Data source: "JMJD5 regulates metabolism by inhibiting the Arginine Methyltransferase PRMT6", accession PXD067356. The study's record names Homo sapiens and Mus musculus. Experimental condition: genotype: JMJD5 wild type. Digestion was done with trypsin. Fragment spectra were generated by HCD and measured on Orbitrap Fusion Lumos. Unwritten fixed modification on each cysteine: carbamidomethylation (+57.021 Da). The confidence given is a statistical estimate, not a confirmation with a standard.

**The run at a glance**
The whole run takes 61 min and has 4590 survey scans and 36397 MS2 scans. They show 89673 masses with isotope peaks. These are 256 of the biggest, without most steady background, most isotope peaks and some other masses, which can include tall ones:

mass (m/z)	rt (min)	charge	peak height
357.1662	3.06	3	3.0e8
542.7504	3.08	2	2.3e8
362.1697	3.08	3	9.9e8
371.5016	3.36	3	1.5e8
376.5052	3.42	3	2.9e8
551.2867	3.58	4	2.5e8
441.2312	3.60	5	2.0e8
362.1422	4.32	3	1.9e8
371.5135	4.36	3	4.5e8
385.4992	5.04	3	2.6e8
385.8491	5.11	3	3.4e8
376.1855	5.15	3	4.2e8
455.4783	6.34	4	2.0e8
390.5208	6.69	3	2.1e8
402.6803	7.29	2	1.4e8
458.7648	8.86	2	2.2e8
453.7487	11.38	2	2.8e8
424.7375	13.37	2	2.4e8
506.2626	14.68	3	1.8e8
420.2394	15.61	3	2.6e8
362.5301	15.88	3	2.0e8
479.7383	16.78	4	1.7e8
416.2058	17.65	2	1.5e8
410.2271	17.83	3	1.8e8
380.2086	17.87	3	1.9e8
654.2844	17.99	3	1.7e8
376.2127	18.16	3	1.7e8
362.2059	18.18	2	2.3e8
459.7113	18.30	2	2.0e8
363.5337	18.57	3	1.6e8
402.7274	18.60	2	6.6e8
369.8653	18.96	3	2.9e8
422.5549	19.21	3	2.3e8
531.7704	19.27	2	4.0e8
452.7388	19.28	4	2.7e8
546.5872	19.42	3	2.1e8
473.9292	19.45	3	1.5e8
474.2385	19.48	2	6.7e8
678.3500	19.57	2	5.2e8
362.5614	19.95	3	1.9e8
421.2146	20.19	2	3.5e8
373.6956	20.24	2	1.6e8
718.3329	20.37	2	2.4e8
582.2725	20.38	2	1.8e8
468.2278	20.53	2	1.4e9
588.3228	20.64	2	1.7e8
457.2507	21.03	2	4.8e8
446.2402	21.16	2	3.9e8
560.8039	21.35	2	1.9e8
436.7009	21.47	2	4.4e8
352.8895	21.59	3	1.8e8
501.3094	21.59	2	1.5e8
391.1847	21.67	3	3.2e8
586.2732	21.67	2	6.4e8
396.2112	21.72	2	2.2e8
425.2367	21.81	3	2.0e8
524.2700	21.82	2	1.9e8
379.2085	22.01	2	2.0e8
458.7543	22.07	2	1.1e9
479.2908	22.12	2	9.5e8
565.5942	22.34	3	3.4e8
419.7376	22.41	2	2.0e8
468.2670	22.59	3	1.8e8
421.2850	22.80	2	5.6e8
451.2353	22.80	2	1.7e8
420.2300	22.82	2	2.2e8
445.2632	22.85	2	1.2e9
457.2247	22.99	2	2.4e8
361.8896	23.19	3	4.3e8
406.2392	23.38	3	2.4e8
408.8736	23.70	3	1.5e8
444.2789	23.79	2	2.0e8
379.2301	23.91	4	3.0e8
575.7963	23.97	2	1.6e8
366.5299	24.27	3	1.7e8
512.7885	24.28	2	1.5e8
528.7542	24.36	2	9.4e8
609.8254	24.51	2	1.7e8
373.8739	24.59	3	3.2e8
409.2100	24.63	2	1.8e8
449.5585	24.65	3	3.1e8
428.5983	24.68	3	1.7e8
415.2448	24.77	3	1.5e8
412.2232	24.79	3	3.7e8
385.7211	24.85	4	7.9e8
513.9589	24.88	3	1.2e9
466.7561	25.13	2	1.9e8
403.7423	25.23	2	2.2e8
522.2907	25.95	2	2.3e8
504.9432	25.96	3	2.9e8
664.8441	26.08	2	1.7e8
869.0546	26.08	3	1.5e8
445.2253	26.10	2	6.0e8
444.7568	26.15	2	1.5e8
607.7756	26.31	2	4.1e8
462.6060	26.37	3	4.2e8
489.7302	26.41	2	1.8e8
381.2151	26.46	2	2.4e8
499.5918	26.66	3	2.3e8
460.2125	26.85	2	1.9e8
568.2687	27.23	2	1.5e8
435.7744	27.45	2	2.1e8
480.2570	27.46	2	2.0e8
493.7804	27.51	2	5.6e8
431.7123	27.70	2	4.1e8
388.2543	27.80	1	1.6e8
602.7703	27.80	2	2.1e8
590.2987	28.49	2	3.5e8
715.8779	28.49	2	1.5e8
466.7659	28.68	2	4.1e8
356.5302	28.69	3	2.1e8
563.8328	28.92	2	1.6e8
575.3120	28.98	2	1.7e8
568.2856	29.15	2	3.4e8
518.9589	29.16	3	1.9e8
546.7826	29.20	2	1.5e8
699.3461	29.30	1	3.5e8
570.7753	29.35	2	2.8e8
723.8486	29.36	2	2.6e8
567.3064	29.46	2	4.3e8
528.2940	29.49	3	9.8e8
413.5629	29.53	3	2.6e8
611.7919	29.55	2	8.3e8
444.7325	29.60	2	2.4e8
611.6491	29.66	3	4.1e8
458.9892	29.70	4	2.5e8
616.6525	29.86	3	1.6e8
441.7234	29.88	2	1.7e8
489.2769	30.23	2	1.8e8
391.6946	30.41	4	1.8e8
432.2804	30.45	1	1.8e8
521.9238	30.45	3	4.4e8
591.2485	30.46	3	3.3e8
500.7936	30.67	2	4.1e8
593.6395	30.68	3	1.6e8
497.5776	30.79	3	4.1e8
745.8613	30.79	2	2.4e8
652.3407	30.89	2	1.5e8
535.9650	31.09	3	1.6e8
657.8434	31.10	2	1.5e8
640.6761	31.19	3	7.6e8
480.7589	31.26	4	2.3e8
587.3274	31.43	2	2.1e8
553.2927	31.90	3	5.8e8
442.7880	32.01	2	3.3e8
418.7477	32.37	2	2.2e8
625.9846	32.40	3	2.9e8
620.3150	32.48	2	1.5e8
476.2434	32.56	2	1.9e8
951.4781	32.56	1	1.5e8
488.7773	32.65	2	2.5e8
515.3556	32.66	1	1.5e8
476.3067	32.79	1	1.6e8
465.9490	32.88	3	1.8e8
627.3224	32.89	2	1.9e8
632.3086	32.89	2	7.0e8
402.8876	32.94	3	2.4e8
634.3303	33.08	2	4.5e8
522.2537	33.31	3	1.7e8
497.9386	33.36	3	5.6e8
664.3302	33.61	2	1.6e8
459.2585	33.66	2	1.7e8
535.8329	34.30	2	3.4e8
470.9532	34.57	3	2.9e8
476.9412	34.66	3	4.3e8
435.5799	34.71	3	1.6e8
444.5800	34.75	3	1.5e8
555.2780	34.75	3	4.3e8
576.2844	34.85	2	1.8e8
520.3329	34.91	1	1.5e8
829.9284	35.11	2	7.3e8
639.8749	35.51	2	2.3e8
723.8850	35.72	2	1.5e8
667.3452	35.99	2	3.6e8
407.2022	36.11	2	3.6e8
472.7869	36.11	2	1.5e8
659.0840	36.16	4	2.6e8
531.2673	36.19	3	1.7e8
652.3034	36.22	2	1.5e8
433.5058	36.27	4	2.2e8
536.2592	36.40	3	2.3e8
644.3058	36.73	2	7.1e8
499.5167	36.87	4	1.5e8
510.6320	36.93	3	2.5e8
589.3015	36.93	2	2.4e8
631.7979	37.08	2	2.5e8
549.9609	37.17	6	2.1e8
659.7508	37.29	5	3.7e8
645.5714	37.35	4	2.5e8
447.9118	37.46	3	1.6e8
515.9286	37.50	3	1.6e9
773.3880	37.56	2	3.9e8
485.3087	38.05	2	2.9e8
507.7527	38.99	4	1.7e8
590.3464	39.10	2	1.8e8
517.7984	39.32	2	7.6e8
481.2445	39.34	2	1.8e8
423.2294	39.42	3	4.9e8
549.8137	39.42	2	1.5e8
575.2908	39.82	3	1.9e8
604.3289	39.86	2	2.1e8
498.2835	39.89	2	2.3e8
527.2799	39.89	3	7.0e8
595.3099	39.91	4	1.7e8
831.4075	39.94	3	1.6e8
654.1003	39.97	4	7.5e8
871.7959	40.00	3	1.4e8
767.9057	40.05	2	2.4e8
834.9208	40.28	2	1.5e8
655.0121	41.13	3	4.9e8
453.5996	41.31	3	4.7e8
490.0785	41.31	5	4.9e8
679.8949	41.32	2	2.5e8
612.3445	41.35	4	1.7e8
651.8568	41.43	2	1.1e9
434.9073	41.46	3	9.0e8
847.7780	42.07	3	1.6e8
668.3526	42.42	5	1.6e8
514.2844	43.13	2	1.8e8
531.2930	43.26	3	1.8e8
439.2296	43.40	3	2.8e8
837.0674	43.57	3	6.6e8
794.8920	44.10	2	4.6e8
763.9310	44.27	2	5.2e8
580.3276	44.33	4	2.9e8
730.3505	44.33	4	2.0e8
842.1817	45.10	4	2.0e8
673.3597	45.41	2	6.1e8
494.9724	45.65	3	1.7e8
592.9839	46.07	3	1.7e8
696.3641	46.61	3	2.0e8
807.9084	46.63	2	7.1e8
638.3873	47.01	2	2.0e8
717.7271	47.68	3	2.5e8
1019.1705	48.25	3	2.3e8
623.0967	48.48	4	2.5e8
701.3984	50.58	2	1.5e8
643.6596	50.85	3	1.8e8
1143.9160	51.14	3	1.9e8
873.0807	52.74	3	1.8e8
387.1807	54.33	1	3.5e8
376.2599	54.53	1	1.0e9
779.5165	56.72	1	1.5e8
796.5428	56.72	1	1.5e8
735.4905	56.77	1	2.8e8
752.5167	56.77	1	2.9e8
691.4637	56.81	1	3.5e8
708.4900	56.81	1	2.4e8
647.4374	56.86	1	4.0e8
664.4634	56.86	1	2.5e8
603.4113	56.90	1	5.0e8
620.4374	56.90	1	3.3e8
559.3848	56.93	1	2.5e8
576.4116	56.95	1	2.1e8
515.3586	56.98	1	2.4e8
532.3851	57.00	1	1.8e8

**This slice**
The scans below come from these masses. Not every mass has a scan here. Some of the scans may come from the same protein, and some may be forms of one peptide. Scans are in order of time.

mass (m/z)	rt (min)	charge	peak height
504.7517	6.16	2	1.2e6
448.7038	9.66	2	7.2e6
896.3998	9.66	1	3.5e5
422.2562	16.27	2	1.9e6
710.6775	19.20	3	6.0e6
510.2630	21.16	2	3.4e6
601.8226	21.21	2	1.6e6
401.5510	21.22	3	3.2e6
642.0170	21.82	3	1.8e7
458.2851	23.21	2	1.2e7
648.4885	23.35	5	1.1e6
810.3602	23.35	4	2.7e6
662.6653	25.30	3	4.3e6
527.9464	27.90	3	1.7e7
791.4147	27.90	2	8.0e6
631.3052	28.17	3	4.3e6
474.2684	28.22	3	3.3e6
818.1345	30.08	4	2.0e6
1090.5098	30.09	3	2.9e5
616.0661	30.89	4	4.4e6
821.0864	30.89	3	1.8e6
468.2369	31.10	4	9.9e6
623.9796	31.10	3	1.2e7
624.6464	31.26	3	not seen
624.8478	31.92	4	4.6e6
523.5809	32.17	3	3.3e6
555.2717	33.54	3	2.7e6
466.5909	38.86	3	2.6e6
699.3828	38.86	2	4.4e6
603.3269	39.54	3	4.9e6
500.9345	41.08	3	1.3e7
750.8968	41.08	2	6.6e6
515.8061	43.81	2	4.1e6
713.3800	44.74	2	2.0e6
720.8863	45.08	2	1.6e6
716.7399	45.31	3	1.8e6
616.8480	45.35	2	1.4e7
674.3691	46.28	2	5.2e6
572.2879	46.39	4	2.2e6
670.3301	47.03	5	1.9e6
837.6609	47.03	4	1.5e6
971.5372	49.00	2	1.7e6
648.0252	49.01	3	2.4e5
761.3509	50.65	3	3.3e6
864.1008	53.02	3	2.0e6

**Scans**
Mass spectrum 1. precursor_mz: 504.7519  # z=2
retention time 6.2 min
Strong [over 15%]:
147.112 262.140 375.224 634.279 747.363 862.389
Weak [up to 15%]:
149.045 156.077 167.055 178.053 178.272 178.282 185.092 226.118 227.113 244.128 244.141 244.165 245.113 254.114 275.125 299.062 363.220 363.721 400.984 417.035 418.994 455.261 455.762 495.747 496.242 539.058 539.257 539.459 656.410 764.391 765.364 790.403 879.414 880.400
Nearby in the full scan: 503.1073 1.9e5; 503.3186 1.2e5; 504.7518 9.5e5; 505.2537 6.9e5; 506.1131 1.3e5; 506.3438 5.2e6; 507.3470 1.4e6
ID: SRSTSDLDK
Match probability: 90%
Ions assigned:
147.11 → y_1
227.11 → b_2-NH3
244.13 → y_2-H2O
244.14 → b_2
245.11 → y_2-NH3
262.14 → y_2
375.22 → y_3
495.75 → p-H2O(2+)
496.24 → p-NH3(2+)
634.28 → b_6
747.36 → b_7
765.36 → y_7
862.39 → b_8

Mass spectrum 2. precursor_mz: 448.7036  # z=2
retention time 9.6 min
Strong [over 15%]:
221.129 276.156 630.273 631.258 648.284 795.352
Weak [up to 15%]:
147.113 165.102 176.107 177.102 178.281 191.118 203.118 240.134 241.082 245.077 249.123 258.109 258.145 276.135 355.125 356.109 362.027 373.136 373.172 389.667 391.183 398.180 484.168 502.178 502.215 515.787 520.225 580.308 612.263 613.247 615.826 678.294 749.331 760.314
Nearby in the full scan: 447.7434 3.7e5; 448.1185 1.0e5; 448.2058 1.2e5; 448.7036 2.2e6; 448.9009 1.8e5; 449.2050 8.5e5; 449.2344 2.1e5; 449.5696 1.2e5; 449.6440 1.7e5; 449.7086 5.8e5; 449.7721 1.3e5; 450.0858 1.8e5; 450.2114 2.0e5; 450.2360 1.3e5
ID: TFQEDEK
Match probability: 99%
Ions assigned:
147.11 → y_1
221.13 → a_2
245.08 → internal ED
249.12 → b_2
258.11 → internal QE
258.15 → y_2-H2O
276.14 → internal FQ
276.16 → y_2
355.13 → internal QED-H2O
373.14 → internal QED
373.17 → y_3-H2O
389.67 → y_6-NH3(2+)
391.18 → y_3
398.18 → y_6(2+)
502.18 → internal QEDE
502.22 → y_4-H2O
520.23 → y_4
630.27 → y_5-H2O
631.26 → y_5-NH3
648.28 → y_5
795.35 → y_6

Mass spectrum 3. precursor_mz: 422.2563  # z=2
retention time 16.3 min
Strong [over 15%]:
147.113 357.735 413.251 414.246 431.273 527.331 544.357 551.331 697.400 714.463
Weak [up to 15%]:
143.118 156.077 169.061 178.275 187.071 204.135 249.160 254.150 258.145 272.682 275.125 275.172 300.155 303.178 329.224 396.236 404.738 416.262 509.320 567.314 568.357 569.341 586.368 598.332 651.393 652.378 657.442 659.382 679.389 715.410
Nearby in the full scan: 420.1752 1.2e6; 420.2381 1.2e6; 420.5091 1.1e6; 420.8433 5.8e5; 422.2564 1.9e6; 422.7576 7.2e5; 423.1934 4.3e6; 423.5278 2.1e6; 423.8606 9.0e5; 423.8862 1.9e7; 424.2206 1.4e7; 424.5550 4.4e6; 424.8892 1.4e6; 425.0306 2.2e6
ID: EGLLRQK
Match probability: 99%
Ions assigned:
147.11 → y_1
169.06 → b_2-H2O
187.07 → b_2
258.15 → y_2-NH3
272.68 → y_4(2+)
275.17 → y_2
300.16 → b_3
329.22 → y_5(2+)
357.74 → y_6(2+)
413.25 → p-H2O(2+)
414.25 → y_3-NH3
431.27 → y_3
527.33 → y_4-NH3
544.36 → y_4
551.33 → b_5-H2O
569.34 → b_5
657.44 → y_5
679.39 → b_6-H2O
697.40 → b_6
714.46 → y_6

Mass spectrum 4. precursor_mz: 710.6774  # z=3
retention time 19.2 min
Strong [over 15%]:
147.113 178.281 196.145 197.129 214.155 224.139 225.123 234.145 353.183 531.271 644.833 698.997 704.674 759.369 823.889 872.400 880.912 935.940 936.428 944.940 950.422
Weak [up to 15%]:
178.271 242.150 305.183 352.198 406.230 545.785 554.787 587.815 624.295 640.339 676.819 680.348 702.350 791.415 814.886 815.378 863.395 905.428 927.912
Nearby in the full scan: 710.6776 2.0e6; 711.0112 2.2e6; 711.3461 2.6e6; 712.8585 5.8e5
ID: QLQNENDNLRQQNETASK
Match probability: 99%
Ions assigned:
147.11 → y_1
214.16 → a_2
224.14 → b_2-H2O
225.12 → b_2-NH3
234.15 → y_2
242.15 → b_2
305.18 → y_3
352.20 → b_3-H2O
353.18 → b_3-NH3
406.23 → y_4
531.27 → y_9(2+)
587.82 → y_10(2+)
644.83 → y_11(2+)
702.35 → y_12(2+)
704.67 → p-H2O(3+)
759.37 → y_13(2+)
814.89 → y_14-H2O(2+)
815.38 → y_14-NH3(2+)
823.89 → y_14(2+)
872.40 → y_15-NH3(2+)
880.91 → y_15(2+)
905.43 → y_8
935.94 → y_16-H2O(2+)
936.43 → y_16-NH3(2+)
944.94 → y_16(2+)

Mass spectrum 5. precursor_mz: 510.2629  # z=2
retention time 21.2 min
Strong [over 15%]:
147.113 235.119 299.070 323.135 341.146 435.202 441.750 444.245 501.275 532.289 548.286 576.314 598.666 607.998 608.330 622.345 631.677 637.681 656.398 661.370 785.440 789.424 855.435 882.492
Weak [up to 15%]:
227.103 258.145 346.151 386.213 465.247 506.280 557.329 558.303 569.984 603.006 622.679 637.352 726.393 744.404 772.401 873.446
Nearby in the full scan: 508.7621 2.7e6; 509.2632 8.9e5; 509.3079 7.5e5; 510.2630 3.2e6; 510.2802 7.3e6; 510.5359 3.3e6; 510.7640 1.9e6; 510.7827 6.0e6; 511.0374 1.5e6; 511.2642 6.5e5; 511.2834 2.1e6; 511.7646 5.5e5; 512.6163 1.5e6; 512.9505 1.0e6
ID: ETQLICQK
Match probability: 99%
Ions assigned:
147.11 → y_1
258.15 → y_2-NH3
341.15 → b_3-H2O
435.20 → y_3
548.29 → y_4
661.37 → y_5
772.40 → y_6-NH3
789.42 → y_6
873.45 → y_7-NH3
Likely co-fragmented peptide: HPEVLPAEK, 2+, precursor 510.28. Ions: b_2 235.12, y_4 444.25, y_5 557.33, b_5 576.31, y_6 656.40, b_7 744.40, y_7 785.44, y_8 882.49

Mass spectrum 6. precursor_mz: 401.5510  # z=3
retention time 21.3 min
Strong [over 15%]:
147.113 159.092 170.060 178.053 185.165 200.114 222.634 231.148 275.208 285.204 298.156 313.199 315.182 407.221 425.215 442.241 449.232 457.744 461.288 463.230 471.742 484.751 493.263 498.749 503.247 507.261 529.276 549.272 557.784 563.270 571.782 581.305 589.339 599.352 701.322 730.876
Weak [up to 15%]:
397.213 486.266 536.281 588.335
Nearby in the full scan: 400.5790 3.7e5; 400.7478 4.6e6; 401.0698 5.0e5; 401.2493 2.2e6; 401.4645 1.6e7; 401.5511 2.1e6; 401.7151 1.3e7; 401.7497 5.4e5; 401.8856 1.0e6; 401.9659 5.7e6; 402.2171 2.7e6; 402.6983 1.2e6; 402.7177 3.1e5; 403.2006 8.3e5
ID: LRESLTPDGSK
Match probability: 90%
Ions assigned:
147.11 → y_1
486.27 → b_4
503.25 → y_5
536.28 → y_10-H2O(2+)
599.35 → b_5

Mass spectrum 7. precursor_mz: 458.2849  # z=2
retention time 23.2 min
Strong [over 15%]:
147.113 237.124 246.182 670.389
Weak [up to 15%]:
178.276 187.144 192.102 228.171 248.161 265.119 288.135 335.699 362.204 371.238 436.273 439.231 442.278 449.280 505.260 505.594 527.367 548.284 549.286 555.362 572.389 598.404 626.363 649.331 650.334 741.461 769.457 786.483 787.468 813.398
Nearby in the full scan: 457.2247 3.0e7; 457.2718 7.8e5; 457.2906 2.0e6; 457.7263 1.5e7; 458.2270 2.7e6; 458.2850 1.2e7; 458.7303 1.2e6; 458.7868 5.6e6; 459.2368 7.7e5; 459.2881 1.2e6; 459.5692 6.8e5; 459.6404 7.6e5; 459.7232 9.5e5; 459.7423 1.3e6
ID: TLRAIDVK
Match probability: 99%
Ions assigned:
147.11 → y_1
187.14 → a_2
228.17 → y_2-H2O
246.18 → y_2
335.70 → b_6(2+)
371.24 → b_3
442.28 → b_4
449.28 → p-H2O(2+)
527.37 → a_5
555.36 → b_5
670.39 → b_6
741.46 → a_7
769.46 → b_7

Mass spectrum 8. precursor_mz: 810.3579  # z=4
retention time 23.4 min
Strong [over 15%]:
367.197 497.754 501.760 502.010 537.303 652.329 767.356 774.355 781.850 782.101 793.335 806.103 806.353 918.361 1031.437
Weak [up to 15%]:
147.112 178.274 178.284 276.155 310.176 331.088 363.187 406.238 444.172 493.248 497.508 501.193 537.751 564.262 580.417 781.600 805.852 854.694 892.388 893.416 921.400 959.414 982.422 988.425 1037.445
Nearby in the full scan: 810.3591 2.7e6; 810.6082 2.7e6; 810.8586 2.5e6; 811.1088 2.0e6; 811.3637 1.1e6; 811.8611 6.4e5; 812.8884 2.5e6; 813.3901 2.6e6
ID: DCEEIRDNRENQRQNECVSEISNSEK
Match probability: 90%
Ions assigned:
147.11 → y_1
276.16 → y_2
363.19 → y_3
564.26 → y_5
774.36 → y_19(3+)
781.60 → y_25(4+)
781.85 → y_25(4+) M+1
782.10 → y_25(4+) M+2
805.85 → p-H2O(4+)
806.10 → p-NH3(4+)
806.35 → p-NH3(4+) M+1
854.69 → b_20(3+)
892.39 → b_21(3+)
893.42 → y_8
918.36 → b_7
921.40 → b_22(3+)
959.41 → b_23(3+)
988.43 → b_24(3+)
1031.44 → b_25(3+)

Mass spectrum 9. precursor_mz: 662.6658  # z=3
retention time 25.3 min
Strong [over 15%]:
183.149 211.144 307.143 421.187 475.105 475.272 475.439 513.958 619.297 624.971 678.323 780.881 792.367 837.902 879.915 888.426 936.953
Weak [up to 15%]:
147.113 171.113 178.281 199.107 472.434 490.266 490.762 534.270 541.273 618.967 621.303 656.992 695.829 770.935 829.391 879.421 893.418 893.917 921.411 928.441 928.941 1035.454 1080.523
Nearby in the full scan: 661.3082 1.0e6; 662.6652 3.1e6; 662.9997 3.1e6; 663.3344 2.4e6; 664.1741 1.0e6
ID: LPTNGLRQANENGSLNCK
Match probability: 99%
Ions assigned:
147.11 → y_1
171.11 → internal GL
183.15 → a_2
199.11 → internal PT
211.14 → b_2
307.14 → y_2
421.19 → y_3
534.27 → y_4
621.30 → y_5
624.97 → y_17(3+)
656.99 → p-NH3(3+)
678.32 → y_6
695.83 → y_12(2+)
780.88 → y_14(2+)
792.37 → y_7
829.39 → y_15-NH3(2+)
837.90 → y_15(2+)
879.42 → y_16-H2O(2+)
879.92 → y_16-NH3(2+)
888.43 → y_16(2+)
921.41 → y_8
928.44 → y_17-NH3(2+)
928.94 → y_17-NH3(2+) M+1
936.95 → y_17(2+)
1035.45 → y_9

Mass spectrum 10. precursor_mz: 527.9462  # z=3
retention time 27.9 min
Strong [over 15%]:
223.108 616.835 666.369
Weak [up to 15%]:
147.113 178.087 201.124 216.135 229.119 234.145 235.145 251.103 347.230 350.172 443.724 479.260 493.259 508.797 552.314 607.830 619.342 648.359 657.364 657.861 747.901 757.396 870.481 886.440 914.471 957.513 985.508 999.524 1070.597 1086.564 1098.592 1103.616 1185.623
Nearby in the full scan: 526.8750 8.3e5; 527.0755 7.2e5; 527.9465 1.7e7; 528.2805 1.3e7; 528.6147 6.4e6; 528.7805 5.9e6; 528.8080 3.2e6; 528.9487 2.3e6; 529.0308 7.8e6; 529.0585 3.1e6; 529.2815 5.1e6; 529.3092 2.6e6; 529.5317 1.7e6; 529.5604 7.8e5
ID: SYVESQRLSNALSK
Match probability: 99%
Ions assigned:
147.11 → y_1
201.12 → y_4-NH3(2+)
216.14 → y_2-H2O
223.11 → a_2
229.12 → internal VE
234.15 → y_2
251.10 → b_2
347.23 → y_3
350.17 → b_3
508.80 → y_9(2+)
552.31 → y_10(2+)
607.83 → y_11-H2O(2+)
616.84 → y_11(2+)
619.34 → y_6
657.36 → y_12-H2O(2+)
657.86 → y_12-NH3(2+)
666.37 → y_12(2+)
747.90 → y_13(2+)
1103.62 → y_10

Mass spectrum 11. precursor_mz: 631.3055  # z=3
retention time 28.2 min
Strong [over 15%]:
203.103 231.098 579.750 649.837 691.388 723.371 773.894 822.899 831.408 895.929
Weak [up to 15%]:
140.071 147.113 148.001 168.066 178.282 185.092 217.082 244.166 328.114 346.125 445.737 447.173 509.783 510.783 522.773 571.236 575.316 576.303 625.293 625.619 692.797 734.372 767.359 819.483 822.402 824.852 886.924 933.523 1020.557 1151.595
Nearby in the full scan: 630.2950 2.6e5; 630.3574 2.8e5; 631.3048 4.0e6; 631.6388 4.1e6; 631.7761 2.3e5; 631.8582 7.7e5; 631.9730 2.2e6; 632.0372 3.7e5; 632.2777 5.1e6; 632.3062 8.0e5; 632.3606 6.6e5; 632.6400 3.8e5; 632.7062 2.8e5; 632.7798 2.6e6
ID: TEDTFFMSNKPQRYK
Match probability: 99%
Ions assigned:
147.11 → y_1
203.10 → a_2
217.08 → internal DT
231.10 → b_2
328.11 → b_3-H2O
346.13 → b_3
447.17 → b_4
510.78 → y_8(2+)
576.30 → y_9(2+)
649.84 → y_10(2+)
691.39 → y_5
723.37 → y_11(2+)
773.89 → y_12(2+)
819.48 → y_6
822.40 → y_13-H2O(2+)
822.90 → y_13-NH3(2+)
831.41 → y_13(2+)
886.92 → y_14-H2O(2+)
895.93 → y_14(2+)
933.52 → y_7
1020.56 → y_8
1151.60 → y_9

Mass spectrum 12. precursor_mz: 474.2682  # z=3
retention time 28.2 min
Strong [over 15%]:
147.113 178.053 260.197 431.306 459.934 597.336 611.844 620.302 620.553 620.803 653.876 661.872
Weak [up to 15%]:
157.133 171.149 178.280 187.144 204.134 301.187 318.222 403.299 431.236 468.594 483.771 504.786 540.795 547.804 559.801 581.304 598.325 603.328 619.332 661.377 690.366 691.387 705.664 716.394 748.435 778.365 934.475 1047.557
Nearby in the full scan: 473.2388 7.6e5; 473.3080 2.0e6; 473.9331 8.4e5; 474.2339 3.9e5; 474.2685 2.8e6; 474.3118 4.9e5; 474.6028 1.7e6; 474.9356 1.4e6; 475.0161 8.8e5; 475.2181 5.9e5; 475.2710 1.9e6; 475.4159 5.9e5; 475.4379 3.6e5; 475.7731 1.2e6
ID: [Carbamyl]-AIIRPHATEEIK
Match probability: 75%
Ions assigned:
147.11 → y_1
260.20 → y_2
468.59 → p-NH3(3+)
540.80 → y_9(2+)
581.30 → b_10(2+)
597.34 → y_10(2+)
619.33 → y_5
653.88 → y_11(2+)
690.37 → y_6

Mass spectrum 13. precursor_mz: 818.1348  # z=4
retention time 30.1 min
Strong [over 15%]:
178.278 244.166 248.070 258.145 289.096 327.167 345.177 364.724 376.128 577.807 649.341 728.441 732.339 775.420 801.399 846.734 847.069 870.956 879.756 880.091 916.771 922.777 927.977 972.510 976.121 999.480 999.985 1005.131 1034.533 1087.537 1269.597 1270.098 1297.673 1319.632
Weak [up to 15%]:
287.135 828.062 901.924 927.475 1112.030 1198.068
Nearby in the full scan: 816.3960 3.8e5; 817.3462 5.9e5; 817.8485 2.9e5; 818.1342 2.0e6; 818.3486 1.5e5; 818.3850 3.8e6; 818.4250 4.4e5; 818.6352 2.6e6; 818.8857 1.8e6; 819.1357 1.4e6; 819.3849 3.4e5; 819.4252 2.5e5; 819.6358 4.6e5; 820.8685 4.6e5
ID: SGLSCQVGSATSHPVSCQEPIDEDQRISPK
Match probability: 90%
Ions assigned:
244.17 → y_2
258.15 → b_3
327.17 → b_4-H2O
345.18 → b_4
364.72 → y_6(2+)
376.13 → internal SCQ
649.34 → y_11(2+)
728.44 → y_6
732.34 → b_7
846.73 → y_23(3+)
847.07 → y_23(3+) M+1
879.76 → y_24(3+)
880.09 → y_24(3+) M+1
972.51 → y_8
999.48 → y_17(2+)
999.99 → y_17(2+) M+1
1087.54 → y_9
1269.60 → y_23(2+)
1270.10 → y_23(2+) M+1
1297.67 → y_11

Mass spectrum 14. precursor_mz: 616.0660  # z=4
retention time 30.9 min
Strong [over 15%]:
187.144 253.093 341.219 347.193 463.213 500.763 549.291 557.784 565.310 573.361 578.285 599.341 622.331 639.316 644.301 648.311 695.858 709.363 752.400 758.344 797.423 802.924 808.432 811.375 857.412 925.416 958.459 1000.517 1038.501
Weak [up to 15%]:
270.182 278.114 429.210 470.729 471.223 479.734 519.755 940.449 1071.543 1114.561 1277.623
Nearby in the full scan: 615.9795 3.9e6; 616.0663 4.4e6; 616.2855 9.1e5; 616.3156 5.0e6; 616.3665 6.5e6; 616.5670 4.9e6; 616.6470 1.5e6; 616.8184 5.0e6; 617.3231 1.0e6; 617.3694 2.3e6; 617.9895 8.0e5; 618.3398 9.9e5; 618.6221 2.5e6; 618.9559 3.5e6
ID: ERTQENVTLIYNPSDRGINNK
Match probability: 90%
Ions assigned:
278.11 → internal YN
429.21 → b_7(2+)
470.73 → b_8-H2O(2+)
471.22 → b_8-NH3(2+)
479.73 → b_8(2+)
500.76 → y_9(2+)
557.78 → y_10(2+)
639.32 → y_11(2+)
644.30 → b_5
695.86 → y_12(2+)
752.40 → y_13(2+)
758.34 → b_6
802.92 → y_14(2+)
857.41 → b_7
940.45 → b_8-H2O
958.46 → b_8
1000.52 → y_9
1071.54 → b_9
1114.56 → y_10
1277.62 → y_11
Likely co-fragmented peptide: DHPALNYNIVSGPPSHK, 3+, precursor 615.98. Ions: b_2 253.09, y_5 565.31, y_6 622.33, b_6 648.31, y_7 709.36, y_8 808.43, b_7 811.38, b_8 925.42, b_9 1038.50

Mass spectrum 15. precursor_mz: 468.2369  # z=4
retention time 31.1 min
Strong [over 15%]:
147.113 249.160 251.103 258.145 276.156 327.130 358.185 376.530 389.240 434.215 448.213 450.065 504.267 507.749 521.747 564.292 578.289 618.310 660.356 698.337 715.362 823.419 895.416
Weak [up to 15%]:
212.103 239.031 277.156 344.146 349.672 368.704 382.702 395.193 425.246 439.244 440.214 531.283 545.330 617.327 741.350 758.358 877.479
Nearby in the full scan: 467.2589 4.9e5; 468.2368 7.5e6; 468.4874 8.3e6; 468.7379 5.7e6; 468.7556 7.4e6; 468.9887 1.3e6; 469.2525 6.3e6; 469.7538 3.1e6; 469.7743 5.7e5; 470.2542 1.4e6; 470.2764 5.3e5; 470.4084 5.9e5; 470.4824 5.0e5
ID: DYSHVRHFLPNDLEK
Match probability: 98%
Ions assigned:
147.11 → y_1
212.10 → internal PN
251.10 → a_2
258.15 → y_2-H2O
276.16 → y_2
327.13 → internal PND
349.67 → y_6-NH3(2+)
358.19 → y_6(2+)
389.24 → y_3
440.21 → internal LPND
448.21 → b_7(2+)
504.27 → y_4
521.75 → b_8(2+)
531.28 → y_13(3+)
578.29 → b_9(2+)
618.31 → y_5
698.34 → y_6-NH3
715.36 → y_6
741.35 → b_12(2+)
758.36 → b_6
895.42 → b_7

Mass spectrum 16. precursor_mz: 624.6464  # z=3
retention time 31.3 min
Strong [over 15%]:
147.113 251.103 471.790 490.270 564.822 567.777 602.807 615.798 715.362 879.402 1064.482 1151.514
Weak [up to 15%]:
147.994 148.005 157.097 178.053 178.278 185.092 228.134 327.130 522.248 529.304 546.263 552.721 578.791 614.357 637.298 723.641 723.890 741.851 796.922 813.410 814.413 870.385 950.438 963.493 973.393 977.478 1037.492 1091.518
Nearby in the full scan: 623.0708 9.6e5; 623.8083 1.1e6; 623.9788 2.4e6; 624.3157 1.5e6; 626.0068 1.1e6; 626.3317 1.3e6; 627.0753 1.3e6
ID: DYSHVRHFLPNDLEK via the M+2 peak
Match probability: 55%
Ions assigned:
147.11 → y_1
251.10 → a_2
715.36 → y_6

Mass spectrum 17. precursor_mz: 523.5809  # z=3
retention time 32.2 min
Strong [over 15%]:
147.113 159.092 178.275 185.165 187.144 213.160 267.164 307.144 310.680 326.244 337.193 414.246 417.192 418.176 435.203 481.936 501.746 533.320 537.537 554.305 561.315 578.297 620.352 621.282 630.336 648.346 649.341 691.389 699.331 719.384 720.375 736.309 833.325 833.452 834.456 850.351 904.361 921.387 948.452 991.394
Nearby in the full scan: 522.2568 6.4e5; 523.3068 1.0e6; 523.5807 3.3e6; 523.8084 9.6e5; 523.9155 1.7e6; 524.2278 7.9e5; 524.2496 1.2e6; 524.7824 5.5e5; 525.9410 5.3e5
ID: SRGLFSANDWQCK
Match probability: 99%
Ions assigned:
147.11 → y_1
159.09 → immonium W
307.14 → y_2
414.25 → b_4
417.19 → y_3-H2O
418.18 → y_3-NH3
435.20 → y_3
533.32 → a_5
561.32 → b_5
620.35 → a_6
621.28 → y_4
630.34 → b_6-H2O
648.35 → b_6
691.39 → a_7
719.38 → b_7
736.31 → y_5
833.33 → y_6-NH3
850.35 → y_6
904.36 → y_7-NH3
921.39 → y_7
948.45 → b_9
991.39 → y_8-NH3

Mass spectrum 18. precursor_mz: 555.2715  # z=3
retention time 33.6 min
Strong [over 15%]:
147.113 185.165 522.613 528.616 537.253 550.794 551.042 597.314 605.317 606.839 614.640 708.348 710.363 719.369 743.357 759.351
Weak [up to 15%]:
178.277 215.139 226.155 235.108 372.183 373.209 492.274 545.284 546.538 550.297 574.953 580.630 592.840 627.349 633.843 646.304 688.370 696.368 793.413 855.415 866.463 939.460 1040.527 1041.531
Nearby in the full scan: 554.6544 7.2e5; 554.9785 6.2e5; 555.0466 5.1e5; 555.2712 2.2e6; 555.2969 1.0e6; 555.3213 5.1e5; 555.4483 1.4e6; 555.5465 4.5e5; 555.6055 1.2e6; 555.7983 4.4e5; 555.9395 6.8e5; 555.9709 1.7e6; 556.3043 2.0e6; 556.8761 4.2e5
ID: RPSFGYFIRS[Phospho]PEK
Match probability: 75%
Ions assigned:
147.11 → y_1
373.21 → y_3
522.61 → p-H3PO4(3+)
545.28 → b_5
597.31 → b_10-H3PO4(2+)
646.30 → b_10(2+)
708.35 → b_6
710.36 → b_12-H3PO4(2+)
759.35 → b_12(2+)
855.42 → b_7

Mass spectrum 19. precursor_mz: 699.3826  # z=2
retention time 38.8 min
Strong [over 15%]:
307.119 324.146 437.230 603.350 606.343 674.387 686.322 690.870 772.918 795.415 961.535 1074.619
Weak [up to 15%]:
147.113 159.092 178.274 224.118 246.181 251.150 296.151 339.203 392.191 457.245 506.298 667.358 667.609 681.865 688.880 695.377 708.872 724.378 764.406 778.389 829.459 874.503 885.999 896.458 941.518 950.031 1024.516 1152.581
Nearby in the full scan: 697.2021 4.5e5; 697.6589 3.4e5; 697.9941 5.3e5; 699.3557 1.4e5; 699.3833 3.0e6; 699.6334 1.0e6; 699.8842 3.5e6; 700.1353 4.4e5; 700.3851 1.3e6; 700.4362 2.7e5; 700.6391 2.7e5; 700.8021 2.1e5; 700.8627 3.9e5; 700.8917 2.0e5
ID: WHLSSLAPPYVK
Match probability: 99%
Ions assigned:
147.11 → y_1
159.09 → immonium W
246.18 → y_2
251.15 → internal HL
296.15 → a_2
324.15 → b_2
437.23 → b_3
457.25 → internal PPYV
506.30 → y_4
603.35 → y_5
606.34 → y_11(2+)
674.39 → y_6
690.87 → p-NH3(2+)
724.38 → b_6
795.42 → b_7
874.50 → y_8
961.54 → y_9
1074.62 → y_10
1152.58 → b_10

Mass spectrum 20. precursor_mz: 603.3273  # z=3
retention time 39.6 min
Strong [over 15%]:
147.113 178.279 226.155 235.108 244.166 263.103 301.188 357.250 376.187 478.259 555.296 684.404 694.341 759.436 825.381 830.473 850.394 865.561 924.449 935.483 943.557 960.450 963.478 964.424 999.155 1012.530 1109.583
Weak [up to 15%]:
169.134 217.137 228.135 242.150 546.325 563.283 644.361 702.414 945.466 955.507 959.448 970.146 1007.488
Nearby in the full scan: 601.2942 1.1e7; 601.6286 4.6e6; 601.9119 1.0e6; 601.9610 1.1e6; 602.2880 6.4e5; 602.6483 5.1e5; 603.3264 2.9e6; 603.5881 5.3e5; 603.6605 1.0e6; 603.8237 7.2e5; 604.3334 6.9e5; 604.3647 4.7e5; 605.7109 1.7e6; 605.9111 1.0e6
ID: KLSDSYMVTVNGLVPGK
Match probability: 85%
Ions assigned:
147.11 → y_1
301.19 → y_3
684.40 → y_7
694.34 → b_6
825.38 → b_7
924.45 → b_8
1007.49 → b_9-H2O

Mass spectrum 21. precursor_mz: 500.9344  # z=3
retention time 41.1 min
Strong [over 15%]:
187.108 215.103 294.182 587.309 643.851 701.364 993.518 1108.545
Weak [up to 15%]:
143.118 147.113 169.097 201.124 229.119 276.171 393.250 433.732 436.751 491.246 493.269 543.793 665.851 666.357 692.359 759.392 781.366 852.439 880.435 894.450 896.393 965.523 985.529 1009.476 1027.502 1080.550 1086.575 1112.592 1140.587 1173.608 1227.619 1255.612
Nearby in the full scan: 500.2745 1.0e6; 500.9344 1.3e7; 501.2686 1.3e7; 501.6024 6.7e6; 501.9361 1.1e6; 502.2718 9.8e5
ID: VDLSTYRCLVFK
Match probability: 99%
Ions assigned:
147.11 → y_1
187.11 → a_2
201.12 → internal LS
215.10 → b_2
229.12 → internal DL
276.17 → y_2-H2O
294.18 → y_2
393.25 → y_3
493.27 → y_7(2+)
543.79 → y_8(2+)
587.31 → y_9(2+)
643.85 → y_10(2+)
692.36 → y_11-H2O(2+)
701.36 → y_11(2+)
985.53 → y_7
1080.55 → a_9
1086.58 → y_8
1108.55 → b_9
1173.61 → y_9

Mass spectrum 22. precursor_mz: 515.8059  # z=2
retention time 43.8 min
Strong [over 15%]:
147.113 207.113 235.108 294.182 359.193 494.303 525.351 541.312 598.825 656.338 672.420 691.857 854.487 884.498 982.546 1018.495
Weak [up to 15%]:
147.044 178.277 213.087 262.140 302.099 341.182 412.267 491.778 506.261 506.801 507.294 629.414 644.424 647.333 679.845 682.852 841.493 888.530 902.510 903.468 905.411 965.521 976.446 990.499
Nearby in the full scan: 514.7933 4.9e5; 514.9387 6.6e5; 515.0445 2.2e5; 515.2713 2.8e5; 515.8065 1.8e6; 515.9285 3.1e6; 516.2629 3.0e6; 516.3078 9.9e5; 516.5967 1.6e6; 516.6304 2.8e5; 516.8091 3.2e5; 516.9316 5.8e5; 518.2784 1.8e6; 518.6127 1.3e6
ID: [Carbamyl]-VLRIFPDK
Match probability: 90%
Ions assigned:
147.11 → y_1
262.14 → y_2
341.18 → y_3-H2O
359.19 → y_3
412.27 → b_3
506.26 → y_4
506.80 → p-H2O(2+)
507.29 → p-NH3(2+)
525.35 → b_4
644.42 → a_5
672.42 → b_5
884.50 → b_7
888.53 → y_7

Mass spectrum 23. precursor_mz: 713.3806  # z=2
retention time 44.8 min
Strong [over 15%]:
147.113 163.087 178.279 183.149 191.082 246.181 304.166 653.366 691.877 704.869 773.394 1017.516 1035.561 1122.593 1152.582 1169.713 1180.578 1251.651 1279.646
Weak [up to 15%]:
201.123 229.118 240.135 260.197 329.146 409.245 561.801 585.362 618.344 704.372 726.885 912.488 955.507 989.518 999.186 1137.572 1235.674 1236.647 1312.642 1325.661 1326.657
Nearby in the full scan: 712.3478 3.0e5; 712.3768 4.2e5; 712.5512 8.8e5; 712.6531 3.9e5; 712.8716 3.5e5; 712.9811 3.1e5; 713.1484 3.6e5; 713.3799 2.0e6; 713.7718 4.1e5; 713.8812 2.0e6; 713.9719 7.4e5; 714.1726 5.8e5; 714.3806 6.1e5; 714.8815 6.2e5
ID: [Carbamyl]-FLSPREPFYVK
Match probability: 85%
Ions assigned:
147.11 → y_1
163.09 → a_1
191.08 → b_1
201.12 → internal LS
246.18 → y_2
304.17 → b_2
409.25 → y_3
561.80 → y_9(2+)
618.34 → y_10(2+)
653.37 → y_5
704.37 → p-H2O(2+)
704.87 → p-NH3(2+)
773.39 → b_6
989.52 → a_8
1017.52 → b_8
1035.56 → y_8
1122.59 → y_9
1152.58 → a_9
1180.58 → b_9
1235.67 → y_10
1251.65 → a_10
1279.65 → b_10

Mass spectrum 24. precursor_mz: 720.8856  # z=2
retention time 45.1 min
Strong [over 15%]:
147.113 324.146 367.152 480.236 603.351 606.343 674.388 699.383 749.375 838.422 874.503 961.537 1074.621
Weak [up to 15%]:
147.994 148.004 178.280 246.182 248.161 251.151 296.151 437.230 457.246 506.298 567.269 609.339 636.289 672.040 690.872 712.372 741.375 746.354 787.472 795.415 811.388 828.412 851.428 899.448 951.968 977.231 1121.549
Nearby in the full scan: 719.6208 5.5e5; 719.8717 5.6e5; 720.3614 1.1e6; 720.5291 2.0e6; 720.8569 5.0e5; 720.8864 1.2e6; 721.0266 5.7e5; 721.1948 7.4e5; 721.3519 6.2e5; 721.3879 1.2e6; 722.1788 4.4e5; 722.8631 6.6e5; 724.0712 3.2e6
Compared with scan 19, the neutral mass is about 43.01 Da heavier. Recurring here: that scan's y_2, y_4, y_5, y_6, y_8, y_9, y_10 and y_11(2+). Shifted by that mass: scan 19's b_2 to 367.15, b_3 to 480.24, b_7 to 838.42.
ID: [Carbamyl]-WHLSSLAPPYVK
Match probability: 90%
Ions assigned:
147.11 → y_1
246.18 → y_2
251.15 → internal HL
367.15 → b_2
457.25 → internal PPYV
480.24 → b_3
506.30 → y_4
567.27 → b_4
603.35 → y_5
606.34 → y_11(2+)
636.29 → b_5-H2O
674.39 → y_6
712.37 → p-NH3(2+)
749.38 → b_6-H2O
787.47 → y_7
838.42 → b_7
874.50 → y_8
961.54 → y_9
1074.62 → y_10

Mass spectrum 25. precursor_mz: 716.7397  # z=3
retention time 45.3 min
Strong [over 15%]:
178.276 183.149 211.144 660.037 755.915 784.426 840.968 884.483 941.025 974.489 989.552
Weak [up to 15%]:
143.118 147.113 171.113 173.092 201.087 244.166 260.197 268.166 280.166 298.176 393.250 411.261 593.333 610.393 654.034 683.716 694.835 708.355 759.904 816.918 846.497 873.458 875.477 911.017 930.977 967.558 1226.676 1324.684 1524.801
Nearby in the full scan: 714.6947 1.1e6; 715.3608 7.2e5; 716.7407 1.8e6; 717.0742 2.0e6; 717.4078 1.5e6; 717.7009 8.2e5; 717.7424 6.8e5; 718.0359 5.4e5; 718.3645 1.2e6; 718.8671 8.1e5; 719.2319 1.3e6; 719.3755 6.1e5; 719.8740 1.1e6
ID: VAPLSLGPIDIERLQSTNPK
Match probability: 90%
Ions assigned:
143.12 → a_2
147.11 → y_1
171.11 → b_2
183.15 → internal PL-CO
211.14 → internal PL
244.17 → y_2
268.17 → b_3
280.17 → internal PLS-H2O
298.18 → internal PLS
411.26 → internal PLSL
593.33 → y_10(2+)
660.04 → y_18(3+)
683.72 → y_19(3+)
755.92 → y_13(2+)
784.43 → y_14(2+)
840.97 → y_15(2+)
875.48 → y_16-H2O(2+)
884.48 → y_16(2+)
941.03 → y_17(2+)
989.55 → y_18(2+)

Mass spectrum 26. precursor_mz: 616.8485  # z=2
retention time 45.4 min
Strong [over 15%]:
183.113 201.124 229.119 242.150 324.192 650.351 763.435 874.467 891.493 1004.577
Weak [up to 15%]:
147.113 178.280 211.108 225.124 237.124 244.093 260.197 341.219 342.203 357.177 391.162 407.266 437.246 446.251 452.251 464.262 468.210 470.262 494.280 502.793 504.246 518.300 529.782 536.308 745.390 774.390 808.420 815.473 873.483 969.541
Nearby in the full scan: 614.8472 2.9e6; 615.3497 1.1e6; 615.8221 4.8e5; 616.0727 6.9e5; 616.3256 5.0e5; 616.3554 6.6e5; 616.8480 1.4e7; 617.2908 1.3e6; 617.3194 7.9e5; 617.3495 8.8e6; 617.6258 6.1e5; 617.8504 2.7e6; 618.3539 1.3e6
ID: EVLQLNEFLK
Match probability: 99%
Ions assigned:
147.11 → y_1
201.12 → a_2
211.11 → b_2-H2O
229.12 → b_2
242.15 → internal LQ
244.09 → internal NE
260.20 → y_2
324.19 → b_3-H2O
341.22 → internal VLQ
342.20 → b_3
357.18 → internal LNE
391.16 → internal NEF
407.27 → y_3
437.25 → y_7-H2O(2+)
446.25 → y_7(2+)
452.25 → b_4-H2O
470.26 → b_4
494.28 → y_8-NH3(2+)
502.79 → y_8(2+)
504.25 → internal LNEF
518.30 → y_4-H2O
536.31 → y_4
650.35 → y_5
763.44 → y_6
808.42 → b_7-H2O
873.48 → y_7-H2O
874.47 → y_7-NH3
891.49 → y_7
1004.58 → y_8

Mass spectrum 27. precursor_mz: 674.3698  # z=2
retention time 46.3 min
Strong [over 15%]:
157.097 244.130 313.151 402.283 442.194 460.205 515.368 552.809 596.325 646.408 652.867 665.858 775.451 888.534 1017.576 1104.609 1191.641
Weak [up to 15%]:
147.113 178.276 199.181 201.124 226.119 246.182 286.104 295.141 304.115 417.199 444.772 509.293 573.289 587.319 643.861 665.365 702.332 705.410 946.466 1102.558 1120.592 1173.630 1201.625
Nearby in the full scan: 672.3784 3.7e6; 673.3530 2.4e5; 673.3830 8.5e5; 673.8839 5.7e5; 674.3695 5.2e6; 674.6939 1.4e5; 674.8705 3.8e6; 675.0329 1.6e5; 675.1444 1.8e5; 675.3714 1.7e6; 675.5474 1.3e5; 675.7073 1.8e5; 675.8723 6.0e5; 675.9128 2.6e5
ID: unknown

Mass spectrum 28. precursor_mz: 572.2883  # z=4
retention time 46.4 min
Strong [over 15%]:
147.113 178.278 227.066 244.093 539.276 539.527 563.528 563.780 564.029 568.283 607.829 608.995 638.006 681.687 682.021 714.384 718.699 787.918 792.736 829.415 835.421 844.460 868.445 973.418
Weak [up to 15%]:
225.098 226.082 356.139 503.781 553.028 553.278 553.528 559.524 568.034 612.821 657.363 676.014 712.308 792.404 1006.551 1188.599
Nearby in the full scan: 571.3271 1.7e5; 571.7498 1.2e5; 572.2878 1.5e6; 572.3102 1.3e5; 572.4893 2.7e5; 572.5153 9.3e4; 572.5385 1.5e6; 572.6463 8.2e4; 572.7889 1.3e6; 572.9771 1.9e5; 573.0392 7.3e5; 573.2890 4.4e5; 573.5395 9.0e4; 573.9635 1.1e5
ID: DQMSHLFNVAHTLRMMVQK
Match probability: 99%
Ions assigned:
147.11 → y_1
225.10 → internal SH
226.08 → b_2-H2O
227.07 → b_2-NH3
244.09 → b_2
356.14 → internal MSH
503.78 → y_8(2+)
568.03 → p-NH3(4+)
568.28 → p-NH3(4+) M+1
607.83 → y_10(2+)
609.00 → y_15(3+)
638.01 → y_16(3+)
657.36 → y_11(2+)
681.69 → y_17(3+)
682.02 → y_17(3+) M+1
712.31 → b_6
714.38 → y_12(2+)
787.92 → y_13(2+)
844.46 → y_14(2+)
973.42 → b_8
1006.55 → y_8

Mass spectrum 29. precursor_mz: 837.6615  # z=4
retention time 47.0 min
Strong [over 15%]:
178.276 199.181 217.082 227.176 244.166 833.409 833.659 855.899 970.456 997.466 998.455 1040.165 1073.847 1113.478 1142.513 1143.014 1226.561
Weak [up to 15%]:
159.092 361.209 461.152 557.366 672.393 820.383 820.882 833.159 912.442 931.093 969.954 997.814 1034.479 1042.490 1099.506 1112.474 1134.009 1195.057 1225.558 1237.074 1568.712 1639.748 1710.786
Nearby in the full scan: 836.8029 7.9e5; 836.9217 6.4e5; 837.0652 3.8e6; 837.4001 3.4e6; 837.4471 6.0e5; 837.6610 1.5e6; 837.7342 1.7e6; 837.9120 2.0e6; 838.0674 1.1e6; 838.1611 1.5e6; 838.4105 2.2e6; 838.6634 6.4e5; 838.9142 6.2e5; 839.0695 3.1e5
ID: KTEVSRYESALENFSRASMSDTWDLSLPK
Match probability: 90%
Ions assigned:
159.09 → immonium W
244.17 → y_2
557.37 → y_5
672.39 → y_6
833.16 → p-H2O(4+)
833.41 → p-NH3(4+)
833.66 → p-NH3(4+) M+1
912.44 → y_16-NH3(2+)
931.09 → b_24(3+)
1040.17 → y_27(3+)
1042.49 → y_18(2+)
1073.85 → y_28(3+)
1195.06 → b_21(2+)
1237.07 → b_22-NH3(2+)

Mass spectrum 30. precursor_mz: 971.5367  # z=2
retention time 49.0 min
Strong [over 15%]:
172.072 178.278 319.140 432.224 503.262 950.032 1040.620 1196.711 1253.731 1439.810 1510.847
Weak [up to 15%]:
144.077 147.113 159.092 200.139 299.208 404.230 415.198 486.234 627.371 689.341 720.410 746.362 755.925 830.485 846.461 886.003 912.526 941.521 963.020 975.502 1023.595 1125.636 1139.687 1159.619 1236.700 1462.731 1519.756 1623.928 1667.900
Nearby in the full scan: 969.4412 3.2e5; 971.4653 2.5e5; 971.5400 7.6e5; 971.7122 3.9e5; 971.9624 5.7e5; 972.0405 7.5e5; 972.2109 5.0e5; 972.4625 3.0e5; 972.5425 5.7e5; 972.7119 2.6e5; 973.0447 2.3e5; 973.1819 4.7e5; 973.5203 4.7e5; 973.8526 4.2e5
ID: [Carbamyl]-QFLAWGGVPLGRTQLQK
Match probability: 90%
Ions assigned:
144.08 → a_1
147.11 → y_1
159.09 → immonium W
172.07 → b_1
319.14 → b_2
404.23 → a_3
415.20 → b_3-NH3
432.22 → b_3
486.23 → b_4-NH3
503.26 → b_4
627.37 → y_12(2+)
689.34 → b_5
720.41 → y_13(2+)
746.36 → b_6
755.93 → y_14(2+)
830.49 → y_7
886.00 → y_16(2+)
963.02 → p-NH3(2+)
1023.60 → y_9-NH3
1040.62 → y_9
1139.69 → y_10
1196.71 → y_11
1236.70 → y_12-NH3
1253.73 → y_12
1439.81 → y_13
1510.85 → y_14
1623.93 → y_15
1667.90 → b_15

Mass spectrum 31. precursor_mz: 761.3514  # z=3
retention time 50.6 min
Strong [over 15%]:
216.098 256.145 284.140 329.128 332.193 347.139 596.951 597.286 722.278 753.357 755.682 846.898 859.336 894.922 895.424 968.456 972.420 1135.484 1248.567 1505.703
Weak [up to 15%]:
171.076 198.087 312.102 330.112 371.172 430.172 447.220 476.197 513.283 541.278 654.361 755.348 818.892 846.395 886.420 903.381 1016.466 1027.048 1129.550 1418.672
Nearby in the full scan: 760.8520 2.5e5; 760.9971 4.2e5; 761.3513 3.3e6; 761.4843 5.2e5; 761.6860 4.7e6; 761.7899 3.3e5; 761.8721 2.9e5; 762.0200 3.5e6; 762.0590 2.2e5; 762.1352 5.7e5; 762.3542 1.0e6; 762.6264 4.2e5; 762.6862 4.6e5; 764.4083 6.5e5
ID: QSMFPWSGLIYIHCDDGQK
Match probability: 99%
Ions assigned:
198.09 → b_2-H2O
216.10 → b_2
256.15 → internal PW-CO
284.14 → internal PW
329.13 → b_3-H2O
330.11 → b_3-NH3
332.19 → y_3
347.14 → b_3
371.17 → internal PWS
430.17 → y_7(2+)
447.22 → y_4
476.20 → b_4-H2O
541.28 → internal PWSGL
654.36 → internal PWSGLI
722.28 → y_6
753.36 → y_13(2+)
755.35 → p-H2O(3+)
755.68 → p-NH3(3+)
846.40 → y_14(2+)
846.90 → y_14(2+) M+1
859.34 → y_7
894.92 → y_15(2+)
895.42 → y_15(2+) M+1
903.38 → b_8-H2O
968.46 → y_16(2+)
972.42 → y_8
1016.47 → b_9-H2O
1129.55 → b_10-H2O
1135.48 → y_9
1248.57 → y_10
1418.67 → y_12
1505.70 → y_13

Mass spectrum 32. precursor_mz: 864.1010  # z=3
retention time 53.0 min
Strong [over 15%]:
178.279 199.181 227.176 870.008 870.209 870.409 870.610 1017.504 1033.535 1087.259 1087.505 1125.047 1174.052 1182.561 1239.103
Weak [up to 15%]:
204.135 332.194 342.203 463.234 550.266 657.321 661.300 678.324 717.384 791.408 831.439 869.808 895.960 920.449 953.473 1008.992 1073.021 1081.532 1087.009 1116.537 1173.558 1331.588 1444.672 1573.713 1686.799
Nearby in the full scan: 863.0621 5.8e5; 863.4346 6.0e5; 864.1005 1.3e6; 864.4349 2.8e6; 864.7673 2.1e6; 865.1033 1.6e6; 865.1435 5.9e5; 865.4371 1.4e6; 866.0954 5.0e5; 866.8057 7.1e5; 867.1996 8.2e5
ID: IIDSQQDEIDRMILEIQSMQGK
Match probability: 99%
Ions assigned:
199.18 → a_2
204.14 → y_2
227.18 → b_2
332.19 → y_3
342.20 → b_3
463.23 → y_4
550.27 → y_5
657.32 → b_11(2+)
661.30 → y_6-NH3
678.32 → y_6
717.38 → y_12(2+)
791.41 → y_7
831.44 → y_14(2+)
895.96 → y_15(2+)
920.45 → y_8
953.47 → y_16(2+)
1008.99 → y_17-NH3(2+)
1017.50 → y_17(2+)
1033.54 → y_9
1073.02 → y_18-NH3(2+)
1081.53 → y_18(2+)
1116.54 → y_19-NH3(2+)
1125.05 → y_19(2+)
1173.56 → y_20-H2O(2+)
1174.05 → y_20-NH3(2+)
1182.56 → y_20(2+)
1239.10 → y_21(2+)
1444.67 → b_12

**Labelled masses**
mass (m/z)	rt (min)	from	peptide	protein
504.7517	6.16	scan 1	SRSTSDLDK	CEP192
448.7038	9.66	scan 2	TFQEDEK	CEP192
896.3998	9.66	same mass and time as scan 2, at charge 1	TFQEDEK	CEP192
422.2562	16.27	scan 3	EGLLRQK	CEP85L
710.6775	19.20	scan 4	QLQNENDNLRQQNETASK	CEP85L
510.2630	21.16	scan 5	ETQLICQK	CEP85L
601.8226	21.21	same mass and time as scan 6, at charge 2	LRESLTPDGSK	CEP85L
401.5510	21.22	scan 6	LRESLTPDGSK	CEP85L
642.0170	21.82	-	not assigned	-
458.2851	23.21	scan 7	TLRAIDVK	CEP192
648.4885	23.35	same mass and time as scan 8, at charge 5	DCEEIRDNRENQRQNECVSEISNSEK	CEP192
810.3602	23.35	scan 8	DCEEIRDNRENQRQNECVSEISNSEK	CEP192
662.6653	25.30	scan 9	LPTNGLRQANENGSLNCK	CEP192
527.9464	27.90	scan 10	SYVESQRLSNALSK	CEP192
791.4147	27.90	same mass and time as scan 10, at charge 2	SYVESQRLSNALSK	CEP192
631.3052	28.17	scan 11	TEDTFFMSNKPQRYK	CEP192
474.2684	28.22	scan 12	[Carbamyl]-AIIRPHATEEIK (uncertain)	CEP192, if the peptide is right
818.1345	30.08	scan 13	SGLSCQVGSATSHPVSCQEPIDEDQRISPK	CEP192
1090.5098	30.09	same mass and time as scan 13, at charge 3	SGLSCQVGSATSHPVSCQEPIDEDQRISPK	CEP192
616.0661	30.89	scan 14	ERTQENVTLIYNPSDRGINNK	CEP192
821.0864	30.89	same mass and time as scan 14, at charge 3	ERTQENVTLIYNPSDRGINNK	CEP192
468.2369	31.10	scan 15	DYSHVRHFLPNDLEK	CEP192
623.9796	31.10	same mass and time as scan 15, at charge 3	DYSHVRHFLPNDLEK	CEP192
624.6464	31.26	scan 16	DYSHVRHFLPNDLEK via the M+2 peak (uncertain)	CEP192, if the peptide is right
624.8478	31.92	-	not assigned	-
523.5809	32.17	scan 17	SRGLFSANDWQCK	ZRANB2
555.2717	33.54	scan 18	RPSFGYFIRS[Phospho]PEK (uncertain)	CEP192, if the peptide is right
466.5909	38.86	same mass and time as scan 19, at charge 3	WHLSSLAPPYVK	CEP192
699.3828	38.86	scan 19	WHLSSLAPPYVK	CEP192
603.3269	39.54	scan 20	KLSDSYMVTVNGLVPGK	CEP192
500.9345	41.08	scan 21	VDLSTYRCLVFK	CEP192
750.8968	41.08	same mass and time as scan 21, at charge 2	VDLSTYRCLVFK	CEP192
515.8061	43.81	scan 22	[Carbamyl]-VLRIFPDK	CEP192
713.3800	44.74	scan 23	[Carbamyl]-FLSPREPFYVK	CEP192
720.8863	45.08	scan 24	[Carbamyl]-WHLSSLAPPYVK	CEP192
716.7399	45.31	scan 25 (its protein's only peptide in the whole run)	VAPLSLGPIDIERLQSTNPK	ATP7B (rests on one peptide)
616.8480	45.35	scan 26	EVLQLNEFLK	CEP85L
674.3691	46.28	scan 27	not assigned	-
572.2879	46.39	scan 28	DQMSHLFNVAHTLRMMVQK	CAD
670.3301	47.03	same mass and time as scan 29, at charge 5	KTEVSRYESALENFSRASMSDTWDLSLPK	CEP192
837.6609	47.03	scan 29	KTEVSRYESALENFSRASMSDTWDLSLPK	CEP192
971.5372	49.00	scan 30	[Carbamyl]-QFLAWGGVPLGRTQLQK	CEP192
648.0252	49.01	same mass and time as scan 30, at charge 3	[Carbamyl]-QFLAWGGVPLGRTQLQK	CEP192
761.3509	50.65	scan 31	QSMFPWSGLIYIHCDDGQK	CEP192
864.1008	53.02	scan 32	IIDSQQDEIDRMILEIQSMQGK	CEP85L

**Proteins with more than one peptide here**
- Scans 1, 2, 7, 8, 9, 10, 11, 13, 14, 15, 19, 20, 21, 22, 23, 24, 29, 30 and 31: 18 peptides of Centrosomal protein of 192 kDa (CEP192, Q8TEP8). These scans cover residues 104-117, 256-273, 361-368, 563-571, 688-702, 749-755, 758-772, 787-815, 923-948, 1173-1202, 1420-1431, 1770-1786, 1891-1907, 1943-1950, 1955-1975, 2203-2221, 2306-2317 and 2475-2485 of its 2537 residues. Scans 12, 16 and 18 may belong here too.
- Scans 3, 4, 5, 6, 26 and 32: 6 peptides of Centrosomal protein of 85 kDa-like (CEP85L, Q5SZL2). These scans cover residues 114-124, 368-374, 454-463, 563-570 and 604-643 of its 805 residues.